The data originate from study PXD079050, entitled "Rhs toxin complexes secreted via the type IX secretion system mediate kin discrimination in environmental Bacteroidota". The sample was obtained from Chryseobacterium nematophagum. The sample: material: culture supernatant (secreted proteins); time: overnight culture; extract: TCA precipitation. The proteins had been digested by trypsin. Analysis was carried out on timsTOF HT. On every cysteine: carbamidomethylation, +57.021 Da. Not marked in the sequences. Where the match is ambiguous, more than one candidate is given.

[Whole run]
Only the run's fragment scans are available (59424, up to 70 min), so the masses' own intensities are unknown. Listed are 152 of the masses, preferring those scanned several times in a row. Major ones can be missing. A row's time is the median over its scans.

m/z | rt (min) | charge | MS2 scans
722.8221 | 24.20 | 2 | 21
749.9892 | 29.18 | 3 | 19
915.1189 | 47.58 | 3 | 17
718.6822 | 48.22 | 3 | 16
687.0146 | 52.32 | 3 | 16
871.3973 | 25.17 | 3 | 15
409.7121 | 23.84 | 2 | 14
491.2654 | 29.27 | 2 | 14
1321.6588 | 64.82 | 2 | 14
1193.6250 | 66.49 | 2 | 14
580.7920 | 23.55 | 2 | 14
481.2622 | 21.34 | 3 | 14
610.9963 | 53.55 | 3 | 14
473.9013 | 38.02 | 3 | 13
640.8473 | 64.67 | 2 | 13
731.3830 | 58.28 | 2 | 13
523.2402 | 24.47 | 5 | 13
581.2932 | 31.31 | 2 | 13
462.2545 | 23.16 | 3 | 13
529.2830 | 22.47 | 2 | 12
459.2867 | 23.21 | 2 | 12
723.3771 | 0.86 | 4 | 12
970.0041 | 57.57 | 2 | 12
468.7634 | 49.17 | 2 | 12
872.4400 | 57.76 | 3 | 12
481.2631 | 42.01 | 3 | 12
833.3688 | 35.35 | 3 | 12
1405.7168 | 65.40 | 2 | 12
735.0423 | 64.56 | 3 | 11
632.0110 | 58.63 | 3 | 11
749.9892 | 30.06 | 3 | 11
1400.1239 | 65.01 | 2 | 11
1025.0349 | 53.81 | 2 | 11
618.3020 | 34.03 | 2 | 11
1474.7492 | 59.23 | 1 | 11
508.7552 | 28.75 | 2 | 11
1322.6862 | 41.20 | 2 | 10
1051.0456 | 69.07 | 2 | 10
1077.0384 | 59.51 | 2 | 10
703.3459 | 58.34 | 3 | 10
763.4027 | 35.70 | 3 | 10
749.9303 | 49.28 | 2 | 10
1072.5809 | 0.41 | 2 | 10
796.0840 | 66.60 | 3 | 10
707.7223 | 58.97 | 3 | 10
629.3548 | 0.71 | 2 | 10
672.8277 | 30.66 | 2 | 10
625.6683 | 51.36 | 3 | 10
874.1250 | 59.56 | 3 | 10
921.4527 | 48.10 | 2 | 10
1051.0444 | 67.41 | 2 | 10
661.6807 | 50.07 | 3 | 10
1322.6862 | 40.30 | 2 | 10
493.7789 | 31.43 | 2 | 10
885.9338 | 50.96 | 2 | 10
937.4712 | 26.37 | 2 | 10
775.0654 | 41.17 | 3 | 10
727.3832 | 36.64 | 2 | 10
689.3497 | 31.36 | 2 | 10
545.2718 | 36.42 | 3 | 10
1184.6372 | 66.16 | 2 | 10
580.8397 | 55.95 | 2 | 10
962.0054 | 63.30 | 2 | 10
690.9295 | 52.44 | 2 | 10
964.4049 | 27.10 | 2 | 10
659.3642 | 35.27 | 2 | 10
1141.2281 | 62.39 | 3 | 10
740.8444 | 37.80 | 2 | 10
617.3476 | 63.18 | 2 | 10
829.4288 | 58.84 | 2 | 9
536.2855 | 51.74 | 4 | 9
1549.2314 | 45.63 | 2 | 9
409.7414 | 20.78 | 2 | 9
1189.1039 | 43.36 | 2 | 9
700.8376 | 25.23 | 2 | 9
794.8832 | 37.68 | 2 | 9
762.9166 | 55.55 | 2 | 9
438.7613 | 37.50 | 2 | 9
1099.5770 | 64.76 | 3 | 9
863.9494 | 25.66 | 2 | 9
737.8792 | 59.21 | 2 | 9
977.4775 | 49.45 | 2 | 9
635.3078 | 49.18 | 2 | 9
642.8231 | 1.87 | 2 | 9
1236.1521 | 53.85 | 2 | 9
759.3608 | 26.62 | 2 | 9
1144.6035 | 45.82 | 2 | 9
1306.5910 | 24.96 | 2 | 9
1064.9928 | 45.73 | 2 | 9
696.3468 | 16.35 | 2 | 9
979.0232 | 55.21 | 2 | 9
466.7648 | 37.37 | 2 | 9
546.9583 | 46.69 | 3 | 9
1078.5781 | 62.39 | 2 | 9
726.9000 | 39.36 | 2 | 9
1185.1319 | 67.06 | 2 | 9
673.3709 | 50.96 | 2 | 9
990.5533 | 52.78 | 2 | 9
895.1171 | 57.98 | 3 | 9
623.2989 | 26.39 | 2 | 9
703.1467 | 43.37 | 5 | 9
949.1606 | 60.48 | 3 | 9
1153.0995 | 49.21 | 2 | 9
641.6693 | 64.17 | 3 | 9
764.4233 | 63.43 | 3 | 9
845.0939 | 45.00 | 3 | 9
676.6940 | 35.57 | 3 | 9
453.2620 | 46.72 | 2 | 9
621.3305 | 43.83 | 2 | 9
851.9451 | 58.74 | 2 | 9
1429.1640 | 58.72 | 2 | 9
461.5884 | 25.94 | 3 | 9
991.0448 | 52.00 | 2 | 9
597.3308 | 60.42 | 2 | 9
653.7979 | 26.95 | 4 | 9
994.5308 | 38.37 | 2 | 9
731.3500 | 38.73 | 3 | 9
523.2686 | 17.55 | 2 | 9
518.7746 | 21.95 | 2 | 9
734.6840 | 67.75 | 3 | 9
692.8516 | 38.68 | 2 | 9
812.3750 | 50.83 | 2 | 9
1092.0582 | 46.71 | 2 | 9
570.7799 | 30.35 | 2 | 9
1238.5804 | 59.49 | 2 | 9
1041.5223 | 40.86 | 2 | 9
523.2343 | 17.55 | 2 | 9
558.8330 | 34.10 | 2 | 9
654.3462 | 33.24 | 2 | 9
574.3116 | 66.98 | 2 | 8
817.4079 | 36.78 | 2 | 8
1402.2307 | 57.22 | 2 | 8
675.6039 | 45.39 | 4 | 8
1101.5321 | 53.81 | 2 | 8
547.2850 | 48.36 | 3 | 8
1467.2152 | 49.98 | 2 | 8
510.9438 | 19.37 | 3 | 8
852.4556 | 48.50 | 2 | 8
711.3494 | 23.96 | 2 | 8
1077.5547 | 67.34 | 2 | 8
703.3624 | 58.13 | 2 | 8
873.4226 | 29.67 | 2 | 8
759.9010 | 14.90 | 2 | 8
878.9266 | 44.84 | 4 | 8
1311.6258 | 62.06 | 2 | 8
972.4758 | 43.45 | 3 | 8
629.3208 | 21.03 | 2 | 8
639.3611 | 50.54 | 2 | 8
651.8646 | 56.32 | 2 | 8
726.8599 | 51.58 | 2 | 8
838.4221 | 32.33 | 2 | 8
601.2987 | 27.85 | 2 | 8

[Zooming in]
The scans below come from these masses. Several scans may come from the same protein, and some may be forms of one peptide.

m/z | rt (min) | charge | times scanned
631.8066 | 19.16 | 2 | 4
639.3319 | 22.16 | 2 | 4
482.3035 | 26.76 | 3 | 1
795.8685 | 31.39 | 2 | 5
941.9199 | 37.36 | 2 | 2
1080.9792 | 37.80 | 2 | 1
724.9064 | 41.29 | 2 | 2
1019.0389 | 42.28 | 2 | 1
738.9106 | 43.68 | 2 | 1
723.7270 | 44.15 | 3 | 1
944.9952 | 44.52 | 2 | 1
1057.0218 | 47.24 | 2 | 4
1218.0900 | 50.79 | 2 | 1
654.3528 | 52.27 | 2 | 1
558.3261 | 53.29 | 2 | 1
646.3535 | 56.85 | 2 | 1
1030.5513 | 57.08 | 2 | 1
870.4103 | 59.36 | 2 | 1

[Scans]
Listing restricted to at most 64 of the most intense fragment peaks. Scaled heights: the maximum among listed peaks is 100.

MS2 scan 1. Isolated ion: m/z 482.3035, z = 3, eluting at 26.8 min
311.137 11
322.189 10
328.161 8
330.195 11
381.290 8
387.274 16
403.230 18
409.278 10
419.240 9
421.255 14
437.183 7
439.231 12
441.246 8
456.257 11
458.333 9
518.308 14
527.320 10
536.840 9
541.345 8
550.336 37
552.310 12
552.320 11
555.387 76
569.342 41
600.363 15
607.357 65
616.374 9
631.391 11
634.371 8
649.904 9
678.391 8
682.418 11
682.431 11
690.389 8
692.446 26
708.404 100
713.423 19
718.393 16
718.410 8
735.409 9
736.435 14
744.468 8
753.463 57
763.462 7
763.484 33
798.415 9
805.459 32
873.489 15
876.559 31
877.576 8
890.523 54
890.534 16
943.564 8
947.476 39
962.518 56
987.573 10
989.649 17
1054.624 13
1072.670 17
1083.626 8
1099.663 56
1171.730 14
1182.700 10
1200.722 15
Peak labels: 458.33 [y4+] | 555.39 [y5+ +P] | 692.45 [y6+ +H] | 763.48 [y7+ +A] | 876.56 [y8+ +I] | 989.65 [y9+ +I] | 456.26 [b4+] | 569.34 [b5+ +I] | 682.43 [b6+ +I] | 753.46 [b7+ +A] | 890.52 [b8+ +H] | 987.57 [b9+ +P] | 600.36 [b11++ +LV] | 649.90 [b12++ +V] | 1171.73 [y11-NH3+] | 439.23 [b4-NH3+] | 552.31 [b5-NH3+] | 736.44 [b7-NH3+] | 873.49 [b8-NH3+] | 1083.63 [b10-NH3+] | 1182.70 [b11-NH3+] | 541.35 [a5+] | 322.19 [internal IAH] | 328.16 [internal QAQ] | 409.28 [internal PLVV] | 419.24 [internal IAHP] | 441.25 [internal QAQI]
Likeliest peptide: KQAQIIAHPLVVK
Confidence: 99%

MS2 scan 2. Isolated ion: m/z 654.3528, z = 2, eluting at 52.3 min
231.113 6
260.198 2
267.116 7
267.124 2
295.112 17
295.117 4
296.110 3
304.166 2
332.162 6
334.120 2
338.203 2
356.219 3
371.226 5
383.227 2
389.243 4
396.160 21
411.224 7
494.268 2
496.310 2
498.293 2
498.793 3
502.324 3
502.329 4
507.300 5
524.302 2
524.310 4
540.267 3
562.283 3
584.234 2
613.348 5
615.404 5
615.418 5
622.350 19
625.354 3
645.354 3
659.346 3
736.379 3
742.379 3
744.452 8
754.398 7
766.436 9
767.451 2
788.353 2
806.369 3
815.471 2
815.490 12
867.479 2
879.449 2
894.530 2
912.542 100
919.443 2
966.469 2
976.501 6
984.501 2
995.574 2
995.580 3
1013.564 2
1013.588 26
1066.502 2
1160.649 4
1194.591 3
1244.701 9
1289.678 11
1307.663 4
Peak labels: 260.20 [y2+ +IK] | 389.24 [y3+ +E] | 502.32 [y4+ +L] | 615.40 [y5+ +L] | 744.45 [y6+ +E] | 815.49 [y7+ +A] | 912.54 [y8+ +P] | 1013.59 [y9+ +T] | 507.30 [y9++] | 1160.65 [y10+ +F] | 295.11 [b2+ +M[+15.9949]F] | 396.16 [b3+ +T] | 806.37 [b7+] | 371.23 [y3-H2O+] | 894.53 [y8-H2O+] | 995.58 [y9-H2O+] | 498.29 [y9-H2O++] | 498.79 [y9-NH3++] | 231.11 [b2-CH4SO+] | 332.16 [b3-CH4SO+] | 742.38 [b7-CH4SO+] | 984.50 [b9-CH4SO+] | 267.12 [a2+] | 622.35 [precursor-CH4SO++] | 645.35 [precursor-H2O++] | 356.22 [internal ELL] | 411.22 [internal PAEL] | 524.31 [internal PAELL]
Likeliest peptide: M[+15.9949]FTPAELLEIK
Confidence: 99%

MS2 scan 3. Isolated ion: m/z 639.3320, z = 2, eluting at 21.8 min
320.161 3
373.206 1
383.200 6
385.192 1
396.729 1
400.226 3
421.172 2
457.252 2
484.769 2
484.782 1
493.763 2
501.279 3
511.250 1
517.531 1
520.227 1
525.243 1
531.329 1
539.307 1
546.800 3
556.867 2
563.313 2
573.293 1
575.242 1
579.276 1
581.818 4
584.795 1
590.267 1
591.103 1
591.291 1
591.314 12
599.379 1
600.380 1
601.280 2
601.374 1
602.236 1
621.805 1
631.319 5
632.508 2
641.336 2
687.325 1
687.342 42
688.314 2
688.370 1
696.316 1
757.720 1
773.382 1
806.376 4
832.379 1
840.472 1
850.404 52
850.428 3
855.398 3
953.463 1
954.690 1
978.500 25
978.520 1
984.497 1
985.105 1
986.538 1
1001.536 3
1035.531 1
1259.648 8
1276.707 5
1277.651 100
Peak labels: 400.23 [y3+ +PQR] | 501.28 [y4+ +T] | 687.34 [y6+ +GE] | 850.40 [y7+ +Y] | 978.50 [y8+ +K] | 581.82 [y10++ +AL] | 591.31 [b5+] | 383.20 [y3-NH3+] | 1277.65 [precursor+]
Likeliest peptide: DALKYGETPQR
Confidence: 99%

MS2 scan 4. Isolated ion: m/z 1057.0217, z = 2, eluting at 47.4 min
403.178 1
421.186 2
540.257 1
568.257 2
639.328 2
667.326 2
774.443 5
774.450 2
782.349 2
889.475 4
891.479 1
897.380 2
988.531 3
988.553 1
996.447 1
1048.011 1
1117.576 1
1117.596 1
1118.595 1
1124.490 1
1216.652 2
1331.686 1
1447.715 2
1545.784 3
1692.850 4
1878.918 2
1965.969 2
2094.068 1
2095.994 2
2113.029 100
Peak labels: none made
Likeliest peptide: no confident match

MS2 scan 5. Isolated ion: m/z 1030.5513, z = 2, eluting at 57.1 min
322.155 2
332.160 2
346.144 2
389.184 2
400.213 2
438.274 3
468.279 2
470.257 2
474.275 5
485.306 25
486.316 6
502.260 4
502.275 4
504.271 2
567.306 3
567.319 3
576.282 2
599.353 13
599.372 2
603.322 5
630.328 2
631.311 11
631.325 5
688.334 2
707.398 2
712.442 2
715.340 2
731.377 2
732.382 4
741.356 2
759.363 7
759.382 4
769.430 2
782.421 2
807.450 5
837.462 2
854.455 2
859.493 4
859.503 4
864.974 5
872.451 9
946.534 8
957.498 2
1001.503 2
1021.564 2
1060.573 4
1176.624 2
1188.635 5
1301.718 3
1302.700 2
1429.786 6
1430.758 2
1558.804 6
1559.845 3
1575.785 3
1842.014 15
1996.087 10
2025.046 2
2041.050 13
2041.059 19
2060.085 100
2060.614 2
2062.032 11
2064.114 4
Peak labels: 485.31 [y4+] | 599.35 [y5+ +N] | 712.44 [y6+ +L] | 859.50 [y7+ +F] | 946.53 [y8+ +S] | 1060.57 [y9+ +N] | 1188.64 [y10+ +Q] | 1301.72 [y11+ +L] | 1429.79 [y13+ +GA] | 1558.80 [y14+ +E] | 864.97 [y16++ +GL] | 1842.01 [y17+ +L] | 332.16 [b3+ +AM[+15.9949]L] | 389.18 [b4+ +G] | 502.28 [b5+ +L] | 631.31 [b6+ +E] | 688.33 [b7+ +G] | 759.36 [b8+ +A] | 872.45 [b9+ +L] | 1575.79 [b15+] | 468.28 [y4-NH3+] | 438.27 [b5-CH4SO+] | 741.36 [b8-H2O+] | 854.46 [b9-H2O+] | 474.28 [a5+] | 731.38 [a8+] | 2060.09 [precursor+]
Likeliest peptide: AM[+15.9949]LGLEGALQNSFLNPLQK
Confidence: 99%

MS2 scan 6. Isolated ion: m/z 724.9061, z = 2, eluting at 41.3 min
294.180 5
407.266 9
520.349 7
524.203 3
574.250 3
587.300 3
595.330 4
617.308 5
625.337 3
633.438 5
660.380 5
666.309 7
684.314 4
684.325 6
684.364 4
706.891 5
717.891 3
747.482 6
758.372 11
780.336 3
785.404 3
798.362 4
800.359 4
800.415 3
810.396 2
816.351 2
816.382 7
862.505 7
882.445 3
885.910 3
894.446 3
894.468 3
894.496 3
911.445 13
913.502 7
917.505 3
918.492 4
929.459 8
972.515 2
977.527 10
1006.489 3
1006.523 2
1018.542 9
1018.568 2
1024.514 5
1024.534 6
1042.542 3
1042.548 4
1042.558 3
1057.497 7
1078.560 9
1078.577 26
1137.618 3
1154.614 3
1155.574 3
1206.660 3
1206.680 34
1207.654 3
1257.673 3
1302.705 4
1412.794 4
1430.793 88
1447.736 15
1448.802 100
Peak labels: 294.18 [y2+ +FK] | 407.27 [y3+ +I] | 520.35 [y4+ +L] | 633.44 [y5+ +I] | 747.48 [y6+ +N] | 862.51 [y7+ +D] | 977.53 [y8+ +D] | 1078.58 [y9+ +T] | 1206.68 [y10+ +K] | 660.38 [y11++ +L] | 587.30 [b5+] | 816.38 [b7+ +DN] | 929.46 [b8+ +I] | 1042.54 [b9+ +L] | 1302.71 [b11+ +IF] | 595.33 [y10-NH3++] | 684.33 [b6-H2O+] | 798.36 [b7-H2O+] | 911.45 [b8-H2O+] | 1024.53 [b9-H2O+] | 1137.62 [b10-H2O+] | 1448.80 [precursor+]
Likeliest peptide: ELKTDDNILIFK
Confidence: 99%

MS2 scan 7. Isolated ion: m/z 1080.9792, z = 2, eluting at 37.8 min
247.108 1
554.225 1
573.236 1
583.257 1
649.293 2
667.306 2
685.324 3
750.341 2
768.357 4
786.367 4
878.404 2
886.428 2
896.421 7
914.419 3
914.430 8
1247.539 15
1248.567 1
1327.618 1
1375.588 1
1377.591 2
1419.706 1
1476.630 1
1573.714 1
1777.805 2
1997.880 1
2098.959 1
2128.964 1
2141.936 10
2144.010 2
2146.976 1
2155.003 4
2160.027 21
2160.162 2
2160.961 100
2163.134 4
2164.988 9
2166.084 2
Peak labels: 583.26 [y4+] | 1247.54 [y10+] | 1375.59 [y11+ +Q] | 1476.63 [y12+ +T] | 1777.81 [y15+ +TSL] | 1997.88 [y17+ +GY] | 685.32 [b6+] | 786.37 [b7+ +T] | 914.43 [b8+ +Q] | 554.23 [b5-H2O+] | 667.31 [b6-H2O+] | 768.36 [b7-H2O+] | 896.42 [b8-H2O+] | 886.43 [a8+] | 2160.96 [precursor+]
Likeliest peptide: YGYTSLTQPSSTYEYNMR
Confidence: 90%

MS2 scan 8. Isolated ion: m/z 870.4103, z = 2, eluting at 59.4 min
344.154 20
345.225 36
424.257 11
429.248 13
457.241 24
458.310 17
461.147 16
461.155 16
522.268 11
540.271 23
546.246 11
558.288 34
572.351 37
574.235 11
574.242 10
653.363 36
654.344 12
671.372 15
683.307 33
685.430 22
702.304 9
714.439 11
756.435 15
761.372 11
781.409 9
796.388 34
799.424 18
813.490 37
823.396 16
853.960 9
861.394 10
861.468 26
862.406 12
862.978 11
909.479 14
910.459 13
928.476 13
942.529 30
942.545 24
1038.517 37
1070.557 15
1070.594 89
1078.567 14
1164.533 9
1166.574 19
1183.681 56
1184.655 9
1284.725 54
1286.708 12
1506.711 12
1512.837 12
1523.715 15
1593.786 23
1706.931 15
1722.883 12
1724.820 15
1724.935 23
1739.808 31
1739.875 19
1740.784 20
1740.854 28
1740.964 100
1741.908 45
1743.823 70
Peak labels: 683.31 [y5+] | 796.39 [y6+ +L] | 909.48 [y7+ +L] | 1038.52 [y8+ +E] | 1166.57 [y9+ +Q] | 1523.72 [y12+ +EDL] | 461.16 [b4+] | 574.24 [b5+ +L] | 702.30 [b6+ +Q] | 1506.71 [y12-NH3+] | 861.39 [precursor-H2O++] | 1739.81 [precursor+]
Likeliest peptide: DTEDLQELLFEEMK
Confidence: 90%
Another precursor seems to contribute: TQNLTIQEQLNIGIR, charge 2, m/z 870.98; its peaks: 344.15 [b3+] | 345.23 [y3+] | 457.24 [b4+] | 458.31 [y4+] | 558.29 [b5+] | 572.35 [y5+] | 671.37 [b6+] | 685.43 [y6+] | 813.49 [y7+] | 928.48 [b8+] | 1070.59 [y9+] | 1183.68 [y10+] | 1284.73 [y11+]

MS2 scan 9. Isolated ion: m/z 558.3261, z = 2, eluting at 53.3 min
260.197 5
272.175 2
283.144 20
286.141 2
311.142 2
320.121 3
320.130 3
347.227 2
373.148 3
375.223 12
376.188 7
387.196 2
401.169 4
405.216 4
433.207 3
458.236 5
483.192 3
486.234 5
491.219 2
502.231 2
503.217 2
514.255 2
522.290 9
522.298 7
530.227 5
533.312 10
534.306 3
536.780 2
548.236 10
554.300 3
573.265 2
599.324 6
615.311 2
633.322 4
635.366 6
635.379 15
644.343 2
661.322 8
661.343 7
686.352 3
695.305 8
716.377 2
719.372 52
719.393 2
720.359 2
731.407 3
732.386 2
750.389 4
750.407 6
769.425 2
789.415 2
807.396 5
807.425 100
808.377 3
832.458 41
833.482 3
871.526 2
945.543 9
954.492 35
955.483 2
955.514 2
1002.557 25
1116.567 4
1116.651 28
Peak labels: 347.23 [y3+ +LSK] | 533.31 [y4+ +W] | 719.37 [y6+ +GE] | 832.46 [y7+ +L] | 945.54 [y8+ +I] | 1002.56 [y9+ +G] | 769.43 [b7+] | 644.34 [y5-H2O+] | 373.15 [internal GEW] | 486.23 [internal LGEW]
Likeliest peptide: IGILGEWLSK
Confidence: 99%
Another precursor seems to contribute: YFGDLFDLK, charge 2, m/z 559.28; its peaks: 260.20 [y2+] | 375.22 [y3+] | 522.29 [y4+] | 635.38 [y5+] | 750.41 [y6+] | 807.43 [y7+] | 954.49 [y8+]

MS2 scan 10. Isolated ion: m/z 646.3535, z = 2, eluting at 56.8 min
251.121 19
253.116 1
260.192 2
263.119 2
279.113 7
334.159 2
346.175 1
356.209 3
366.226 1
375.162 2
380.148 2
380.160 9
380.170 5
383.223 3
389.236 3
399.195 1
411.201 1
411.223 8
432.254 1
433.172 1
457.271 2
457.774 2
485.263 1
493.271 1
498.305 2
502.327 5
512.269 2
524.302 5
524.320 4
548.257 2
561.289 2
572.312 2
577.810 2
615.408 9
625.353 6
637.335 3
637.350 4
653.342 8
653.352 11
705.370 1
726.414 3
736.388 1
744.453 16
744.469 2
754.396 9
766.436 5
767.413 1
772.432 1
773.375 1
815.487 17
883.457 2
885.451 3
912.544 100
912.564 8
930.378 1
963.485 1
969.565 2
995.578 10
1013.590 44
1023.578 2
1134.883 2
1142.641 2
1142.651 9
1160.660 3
Against scan 2, the neutral mass is about 16.00 Da lighter. Recurring here: scan 2's y3+, y4+, y5+, y6+, y7+, y8+, y9+ and y10+. Moved by the same mass: that scan's b2+ to 279.11, b3+ to 380.16.
Peak labels: 260.19 [y2+ +IK] | 389.24 [y3+ +E] | 502.33 [y4+ +L] | 615.41 [y5+ +L] | 744.45 [y6+ +E] | 815.49 [y7+ +A] | 912.54 [y8+ +P] | 1013.59 [y9+ +T] | 1160.66 [y10+ +F] | 279.11 [b2+ +MF] | 380.16 [b3+ +T] | 548.26 [b5+ +PA] | 995.58 [y9-H2O+] | 1142.64 [y10-H2O+] | 572.31 [y10-NH3++] | 885.45 [b8-H2O+] | 251.12 [a2+] | 637.35 [precursor-H2O++] | 346.18 [internal FTP] | 411.22 [internal PAEL] | 485.26 [internal ELLE] | 653.35 [internal PAELLE]
Likeliest peptide: MFTPAELLEIK
Confidence: 99%

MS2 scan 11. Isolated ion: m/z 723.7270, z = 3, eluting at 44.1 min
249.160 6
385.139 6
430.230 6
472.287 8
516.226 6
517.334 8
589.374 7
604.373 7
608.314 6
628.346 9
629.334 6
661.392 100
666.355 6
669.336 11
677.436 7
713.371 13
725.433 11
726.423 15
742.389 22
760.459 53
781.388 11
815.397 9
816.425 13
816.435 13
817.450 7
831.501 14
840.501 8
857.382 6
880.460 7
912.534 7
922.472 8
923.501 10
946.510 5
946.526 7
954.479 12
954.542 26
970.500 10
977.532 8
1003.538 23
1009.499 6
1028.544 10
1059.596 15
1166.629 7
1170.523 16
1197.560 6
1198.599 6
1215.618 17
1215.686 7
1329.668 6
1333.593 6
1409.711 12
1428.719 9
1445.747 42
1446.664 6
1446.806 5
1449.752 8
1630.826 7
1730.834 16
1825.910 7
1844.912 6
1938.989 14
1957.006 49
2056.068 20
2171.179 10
Peak labels: 517.33 [y5+] | 604.37 [y6+ +S] | 661.39 [y7+ +G] | 760.46 [y8+ +V] | 831.50 [y9+ +A] | 946.53 [y10+ +D] | 1003.54 [y11+ +G] | 1215.62 [y13+ +PD] | 608.31 [y13++] | 1329.67 [y14+ +N] | 815.40 [y16++ +HY] | 1730.83 [y17+ +T] | 922.47 [y18++ +L] | 1957.01 [y19+ +I] | 2056.07 [y20+ +V] | 1028.54 [y20++] | 677.44 [b6+] | 840.50 [b7+ +Y] | 954.54 [b8+ +N] | 1166.63 [b10+ +PD] | 1409.71 [b13+ +GDA] | 1198.60 [y13-NH3+] | 1825.91 [y18-H2O+] | 1938.99 [y19-H2O+] | 970.50 [y19-NH3++] | 385.14 [internal PDGD]
Likeliest peptide: IVILTHYNPDGDAVGSSLGLK
Confidence: 99%

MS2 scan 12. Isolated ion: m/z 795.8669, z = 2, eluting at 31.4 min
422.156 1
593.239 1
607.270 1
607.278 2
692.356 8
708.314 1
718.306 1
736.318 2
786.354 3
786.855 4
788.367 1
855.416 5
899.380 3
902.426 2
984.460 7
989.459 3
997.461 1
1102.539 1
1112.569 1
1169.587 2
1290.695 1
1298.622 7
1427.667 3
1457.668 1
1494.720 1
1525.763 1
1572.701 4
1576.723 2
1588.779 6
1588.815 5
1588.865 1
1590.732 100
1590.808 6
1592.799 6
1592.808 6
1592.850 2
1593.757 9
Peak labels: 692.36 [y5+] | 855.42 [y6+ +Y] | 984.46 [y7+ +E] | 1112.57 [y8+ +K] | 1169.59 [y9+ +G] | 1298.62 [y10+ +E] | 1427.67 [y11+ +E] | 422.16 [b3+ +YEE] | 607.27 [b5+ +GK] | 736.32 [b6+ +E] | 899.38 [b7+ +Y] | 718.31 [b6-H2O+] | 786.86 [precursor-H2O++] | 1590.73 [precursor+]
Likeliest peptide: YEEGKEYPIFCR
Confidence: 99%

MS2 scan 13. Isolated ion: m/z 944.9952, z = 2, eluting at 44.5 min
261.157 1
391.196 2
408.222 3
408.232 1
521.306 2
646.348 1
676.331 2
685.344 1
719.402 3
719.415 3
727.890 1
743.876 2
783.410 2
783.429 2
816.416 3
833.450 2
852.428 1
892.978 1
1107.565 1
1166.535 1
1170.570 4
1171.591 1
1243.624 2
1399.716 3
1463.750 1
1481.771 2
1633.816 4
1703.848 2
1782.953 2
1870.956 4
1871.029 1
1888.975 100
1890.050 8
Peak labels: 261.16 [y2+ +NK] | 408.22 [y3+ +F] | 521.31 [y4+ +I] | 719.40 [y6+ +PT] | 833.45 [y7+ +N] | 1243.62 [y10+ +HCI] | 1399.72 [y12+ +GV] | 743.88 [y13++ +S] | 1633.82 [y14+ +F] | 646.35 [b7+] | 783.41 [b8+ +H] | 1170.57 [b11+ +CIN] | 1481.77 [b14+ +PTI] | 391.20 [y3-NH3+] | 816.42 [y7-NH3+] | 676.33 [b13-NH3++] | 1463.75 [b14-H2O+] | 1888.98 [precursor+]
Likeliest peptide: ALAFSGVHCINPTIFNK
Confidence: 99%

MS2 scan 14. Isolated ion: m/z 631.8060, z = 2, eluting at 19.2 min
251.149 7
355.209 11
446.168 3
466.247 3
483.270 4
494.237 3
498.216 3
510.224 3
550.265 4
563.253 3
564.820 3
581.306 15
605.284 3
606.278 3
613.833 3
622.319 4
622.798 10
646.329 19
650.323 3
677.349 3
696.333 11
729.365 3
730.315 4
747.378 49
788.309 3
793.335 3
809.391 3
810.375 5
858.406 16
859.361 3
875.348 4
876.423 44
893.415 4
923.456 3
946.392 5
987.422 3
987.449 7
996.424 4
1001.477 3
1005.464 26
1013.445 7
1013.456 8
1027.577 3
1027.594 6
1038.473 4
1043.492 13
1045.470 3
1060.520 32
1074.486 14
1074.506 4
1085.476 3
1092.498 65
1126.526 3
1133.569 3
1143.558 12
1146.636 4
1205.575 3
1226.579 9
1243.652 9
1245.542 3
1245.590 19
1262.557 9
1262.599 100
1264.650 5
Peak labels: 355.21 [y3+ +HAK] | 483.27 [y4+ +Q] | 646.33 [y5+ +Y] | 747.38 [y6+ +T] | 876.42 [y7+ +E] | 1005.46 [y8+ +E] | 1092.50 [y9+ +S] | 1205.58 [y10+ +L] | 1045.47 [b9+] | 466.25 [y4-NH3+] | 729.37 [y6-H2O+] | 858.41 [y7-H2O+] | 987.45 [y8-H2O+] | 494.24 [y8-H2O++] | 1074.49 [y9-H2O+] | 498.22 [b5-H2O+] | 622.80 [precursor-H2O++] | 1262.60 [precursor+]
Likeliest peptide: GLSEETYQHAK
Confidence: 99%

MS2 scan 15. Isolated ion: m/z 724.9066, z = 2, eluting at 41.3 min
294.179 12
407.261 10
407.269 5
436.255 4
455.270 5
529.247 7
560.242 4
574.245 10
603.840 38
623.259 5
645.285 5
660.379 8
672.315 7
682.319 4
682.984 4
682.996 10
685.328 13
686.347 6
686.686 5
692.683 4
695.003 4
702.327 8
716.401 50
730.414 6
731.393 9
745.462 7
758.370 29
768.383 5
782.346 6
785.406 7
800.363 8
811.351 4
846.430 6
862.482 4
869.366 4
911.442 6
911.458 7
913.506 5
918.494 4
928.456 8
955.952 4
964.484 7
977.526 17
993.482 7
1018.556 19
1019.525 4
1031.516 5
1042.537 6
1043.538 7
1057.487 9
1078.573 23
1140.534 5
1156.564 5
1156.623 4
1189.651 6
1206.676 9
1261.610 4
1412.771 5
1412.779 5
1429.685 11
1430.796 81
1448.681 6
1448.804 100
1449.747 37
The same precursor as scan 6 and at about the same time. Shared peaks include scan 6's b9+, y2+, y8+, y9+, y10+ and y11++.
Peak labels: 294.18 [y2+ +FK] | 977.53 [y8+] | 1078.57 [y9+ +T] | 1206.68 [y10+ +K] | 603.84 [y10++] | 660.38 [y11++ +L] | 702.33 [b6+] | 1042.54 [b9+ +NIL] | 1189.65 [y10-NH3+] | 911.44 [b8-H2O+] | 1043.54 [b9+ isotope]
Likeliest peptide: ELKTDDNILIFK
Confidence: 99%

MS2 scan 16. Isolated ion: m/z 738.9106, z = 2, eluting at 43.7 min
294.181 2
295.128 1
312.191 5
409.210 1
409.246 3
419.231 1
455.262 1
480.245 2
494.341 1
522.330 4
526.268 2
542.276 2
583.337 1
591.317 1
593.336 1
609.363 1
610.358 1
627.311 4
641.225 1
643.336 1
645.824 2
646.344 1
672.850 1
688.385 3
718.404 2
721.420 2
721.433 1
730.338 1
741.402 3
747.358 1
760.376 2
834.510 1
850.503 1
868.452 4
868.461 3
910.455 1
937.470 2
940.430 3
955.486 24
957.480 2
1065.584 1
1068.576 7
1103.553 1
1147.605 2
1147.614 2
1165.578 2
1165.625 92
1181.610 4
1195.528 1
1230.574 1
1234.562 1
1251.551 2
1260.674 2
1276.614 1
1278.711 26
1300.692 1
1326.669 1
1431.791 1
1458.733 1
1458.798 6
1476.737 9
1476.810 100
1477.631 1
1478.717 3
Peak labels: 526.27 [y4+] | 627.31 [y5+ +T] | 868.45 [y7+ +QL] | 955.49 [y8+ +S] | 1068.58 [y9+ +I] | 1165.63 [y10+ +P] | 1278.71 [y11+ +L] | 688.39 [y12++ +P] | 312.19 [b3+ +TPL] | 409.25 [b4+ +P] | 522.33 [b5+ +I] | 609.36 [b6+ +S] | 850.50 [b8+ +QL] | 937.47 [y8-H2O+] | 1147.61 [y10-H2O+] | 294.18 [b3-H2O+] | 1476.81 [precursor+]
Likeliest peptide: TPLPISQLTTYSR
Confidence: 99%

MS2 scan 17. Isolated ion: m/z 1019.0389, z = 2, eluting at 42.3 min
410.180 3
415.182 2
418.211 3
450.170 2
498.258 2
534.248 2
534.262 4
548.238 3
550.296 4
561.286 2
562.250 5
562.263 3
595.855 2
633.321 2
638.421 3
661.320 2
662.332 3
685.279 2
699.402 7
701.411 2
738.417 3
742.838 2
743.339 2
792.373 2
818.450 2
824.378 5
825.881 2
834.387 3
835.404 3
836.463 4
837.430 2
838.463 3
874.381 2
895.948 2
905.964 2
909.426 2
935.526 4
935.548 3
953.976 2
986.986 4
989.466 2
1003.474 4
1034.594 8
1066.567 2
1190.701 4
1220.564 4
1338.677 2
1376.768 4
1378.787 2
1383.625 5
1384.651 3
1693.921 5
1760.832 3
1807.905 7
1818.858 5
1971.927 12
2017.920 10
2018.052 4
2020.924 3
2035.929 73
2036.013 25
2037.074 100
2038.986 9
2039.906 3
Peak labels: 699.40 [y6+] | 836.46 [y7+ +H] | 935.53 [y8+ +V] | 1034.59 [y9+ +V] | 1190.70 [y11+ +GV] | 595.86 [y11++] | 1376.77 [y13+ +GE] | 738.42 [y14++ +V] | 1693.92 [y16+ +AF] | 415.18 [b4+] | 562.25 [b5+ +F] | 661.32 [b6+ +V] | 1003.47 [b10+] | 1338.68 [b13+ +VVH] | 818.45 [y7-H2O+] | 838.46 [y16-H2O++] | 953.98 [y18-NH3++] | 633.32 [a6+] | 2037.07 [precursor+]
Likeliest peptide: IDDAFVGEGVVVHPNIVEK
Confidence: 99%

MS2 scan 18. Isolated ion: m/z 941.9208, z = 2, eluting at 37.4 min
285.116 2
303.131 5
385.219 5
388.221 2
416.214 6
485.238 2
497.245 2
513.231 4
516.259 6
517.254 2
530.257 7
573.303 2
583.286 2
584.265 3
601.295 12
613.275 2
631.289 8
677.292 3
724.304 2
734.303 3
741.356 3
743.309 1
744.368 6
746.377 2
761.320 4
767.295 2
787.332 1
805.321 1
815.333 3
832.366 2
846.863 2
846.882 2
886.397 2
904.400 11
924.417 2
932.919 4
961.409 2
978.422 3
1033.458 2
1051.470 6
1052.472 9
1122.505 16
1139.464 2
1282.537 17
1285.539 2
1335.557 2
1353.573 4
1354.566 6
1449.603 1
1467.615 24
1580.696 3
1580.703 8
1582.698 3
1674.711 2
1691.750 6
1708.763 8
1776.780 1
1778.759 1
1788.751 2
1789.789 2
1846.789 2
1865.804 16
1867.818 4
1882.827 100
Peak labels: 385.22 [y3+ +HTK] | 516.26 [y4+ +M] | 631.29 [y5+ +D] | 744.37 [y6+ +L] | 904.40 [y7+ +C] | 1051.47 [y8+ +F] | 1122.51 [y9+ +A] | 1282.54 [y10+ +C] | 1353.57 [y11+ +A] | 677.29 [y11++] | 1467.62 [y12+ +N] | 734.30 [y12++] | 1580.70 [y13+ +I] | 1708.76 [y14+ +Q] | 303.13 [b3+ +SSQ] | 416.21 [b4+ +I] | 530.26 [b5+ +N] | 601.30 [b6+ +A] | 761.32 [b7+ +C] | 832.37 [b8+ +A] | 1139.46 [b10+ +FC] | 613.28 [y5-H2O+] | 886.40 [y7-H2O+] | 1033.46 [y8-H2O+] | 1335.56 [y11-H2O+] | 1449.60 [y12-H2O+] | 1691.75 [y14-NH3+] | 1778.76 [y15-NH3+] | 285.12 [b3-H2O+] | 513.23 [b5-NH3+] | 583.29 [b6-H2O+] | 584.27 [b6-NH3+] | 743.31 [b7-H2O+] | 815.33 [b8-NH3+] | 961.41 [b9-H2O+] | 388.22 [a4+] | 573.30 [a6+] | 932.92 [precursor-H2O++] | 1882.83 [precursor+] | 1354.57 [y11+ isotope]
Likeliest peptide: SSQINACAFCLDMHTK
Confidence: 99%

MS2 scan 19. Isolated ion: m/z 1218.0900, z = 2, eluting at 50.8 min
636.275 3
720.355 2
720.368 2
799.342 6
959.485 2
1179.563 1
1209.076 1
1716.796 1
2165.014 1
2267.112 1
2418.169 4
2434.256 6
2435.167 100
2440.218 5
Peak labels: 636.28 [y6+] | 799.34 [y7+ +Y] | 720.36 [b7+] | 1179.56 [b11+] | 1209.08 [precursor-H2O++] | 2435.17 [precursor+]
Likeliest peptide: LGTFVSDPTNFSSALVYTCGGNK
Confidence: 60%

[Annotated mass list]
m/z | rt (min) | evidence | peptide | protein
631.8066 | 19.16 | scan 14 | GLSEETYQHAK | Carboxymuconolactone decarboxylase family protein (A0A3M7LA27)
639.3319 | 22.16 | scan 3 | DALKYGETPQR | Carboxymuconolactone decarboxylase family protein (A0A3M7LA27)
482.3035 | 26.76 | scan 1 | KQAQIIAHPLVVK | DUF4861 domain-containing protein (A0A3M7LB06)
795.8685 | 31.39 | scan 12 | YEEGKEYPIFCR | Proline-specific endopeptidase (A0A3M7LFX3)
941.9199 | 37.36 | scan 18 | SSQINACAFCLDMHTK | Carboxymuconolactone decarboxylase family protein (A0A3M7LA27)
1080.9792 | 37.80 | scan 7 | YGYTSLTQPSSTYEYNMR | Proline-specific endopeptidase (A0A3M7LFX3)
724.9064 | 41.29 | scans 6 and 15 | ELKTDDNILIFK | Proline-specific endopeptidase (A0A3M7LFX3)
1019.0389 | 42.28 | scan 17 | IDDAFVGEGVVVHPNIVEK | DUF4861 domain-containing protein (A0A3M7LB06)
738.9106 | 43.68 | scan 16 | TPLPISQLTTYSR | DUF4861 domain-containing protein (A0A3M7LB06)
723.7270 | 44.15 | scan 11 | IVILTHYNPDGDAVGSSLGLK | Bifunctional oligoribonuclease/PAP phosphatase NrnA (A0A3M7TL29)
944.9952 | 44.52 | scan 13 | ALAFSGVHCINPTIFNK | Nucleotidyltransferase family protein (A0A3M7TCS5)
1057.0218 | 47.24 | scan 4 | unknown | -
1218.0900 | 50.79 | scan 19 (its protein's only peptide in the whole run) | LGTFVSDPTNFSSALVYTCGGNK (uncertain) | Fibrobacter succinogenes major paralogous domain-containing protein (A0A3M7L9H8), if the peptide is right (rests on one peptide)
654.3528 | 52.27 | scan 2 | M[+15.9949]FTPAELLEIK | Bifunctional oligoribonuclease/PAP phosphatase NrnA (A0A3M7TL29)
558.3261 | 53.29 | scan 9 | IGILGEWLSK | Bifunctional oligoribonuclease/PAP phosphatase NrnA (A0A3M7TL29)
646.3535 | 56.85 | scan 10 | MFTPAELLEIK | Bifunctional oligoribonuclease/PAP phosphatase NrnA (A0A3M7TL29)
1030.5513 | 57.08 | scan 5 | AM[+15.9949]LGLEGALQNSFLNPLQK | Carboxymuconolactone decarboxylase family protein (A0A3M7LA27)
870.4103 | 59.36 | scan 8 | DTEDLQELLFEEMK | Proline-specific endopeptidase (A0A3M7LFX3)

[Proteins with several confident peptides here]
- Scans 1, 16 and 17: 3 peptides of DUF4861 domain-containing protein (D1632_05810, A0A3M7LB06). These scans cover residues 109-121, 311-329 and 379-391 of its 393 residues.
- Scans 2, 9, 10 and 11: 3 peptides of Bifunctional oligoribonuclease/PAP phosphatase NrnA (D1631_17760, A0A3M7TL29). These scans cover residues 1-11, 20-40 and 102-111 of its 334 residues.
- Scans 3, 5, 14 and 18: 4 peptides of Carboxymuconolactone decarboxylase family protein (D1632_15040, A0A3M7LA27). These scans cover residues 17-35, 42-68 and 103-113 of its 147 residues.
- Scans 6, 7, 8, 12 and 15: 4 peptides of Proline-specific endopeptidase (D1632_03080, A0A3M7LFX3). These scans cover residues 52-65, 88-99, 376-393 and 636-647 of its 683 residues.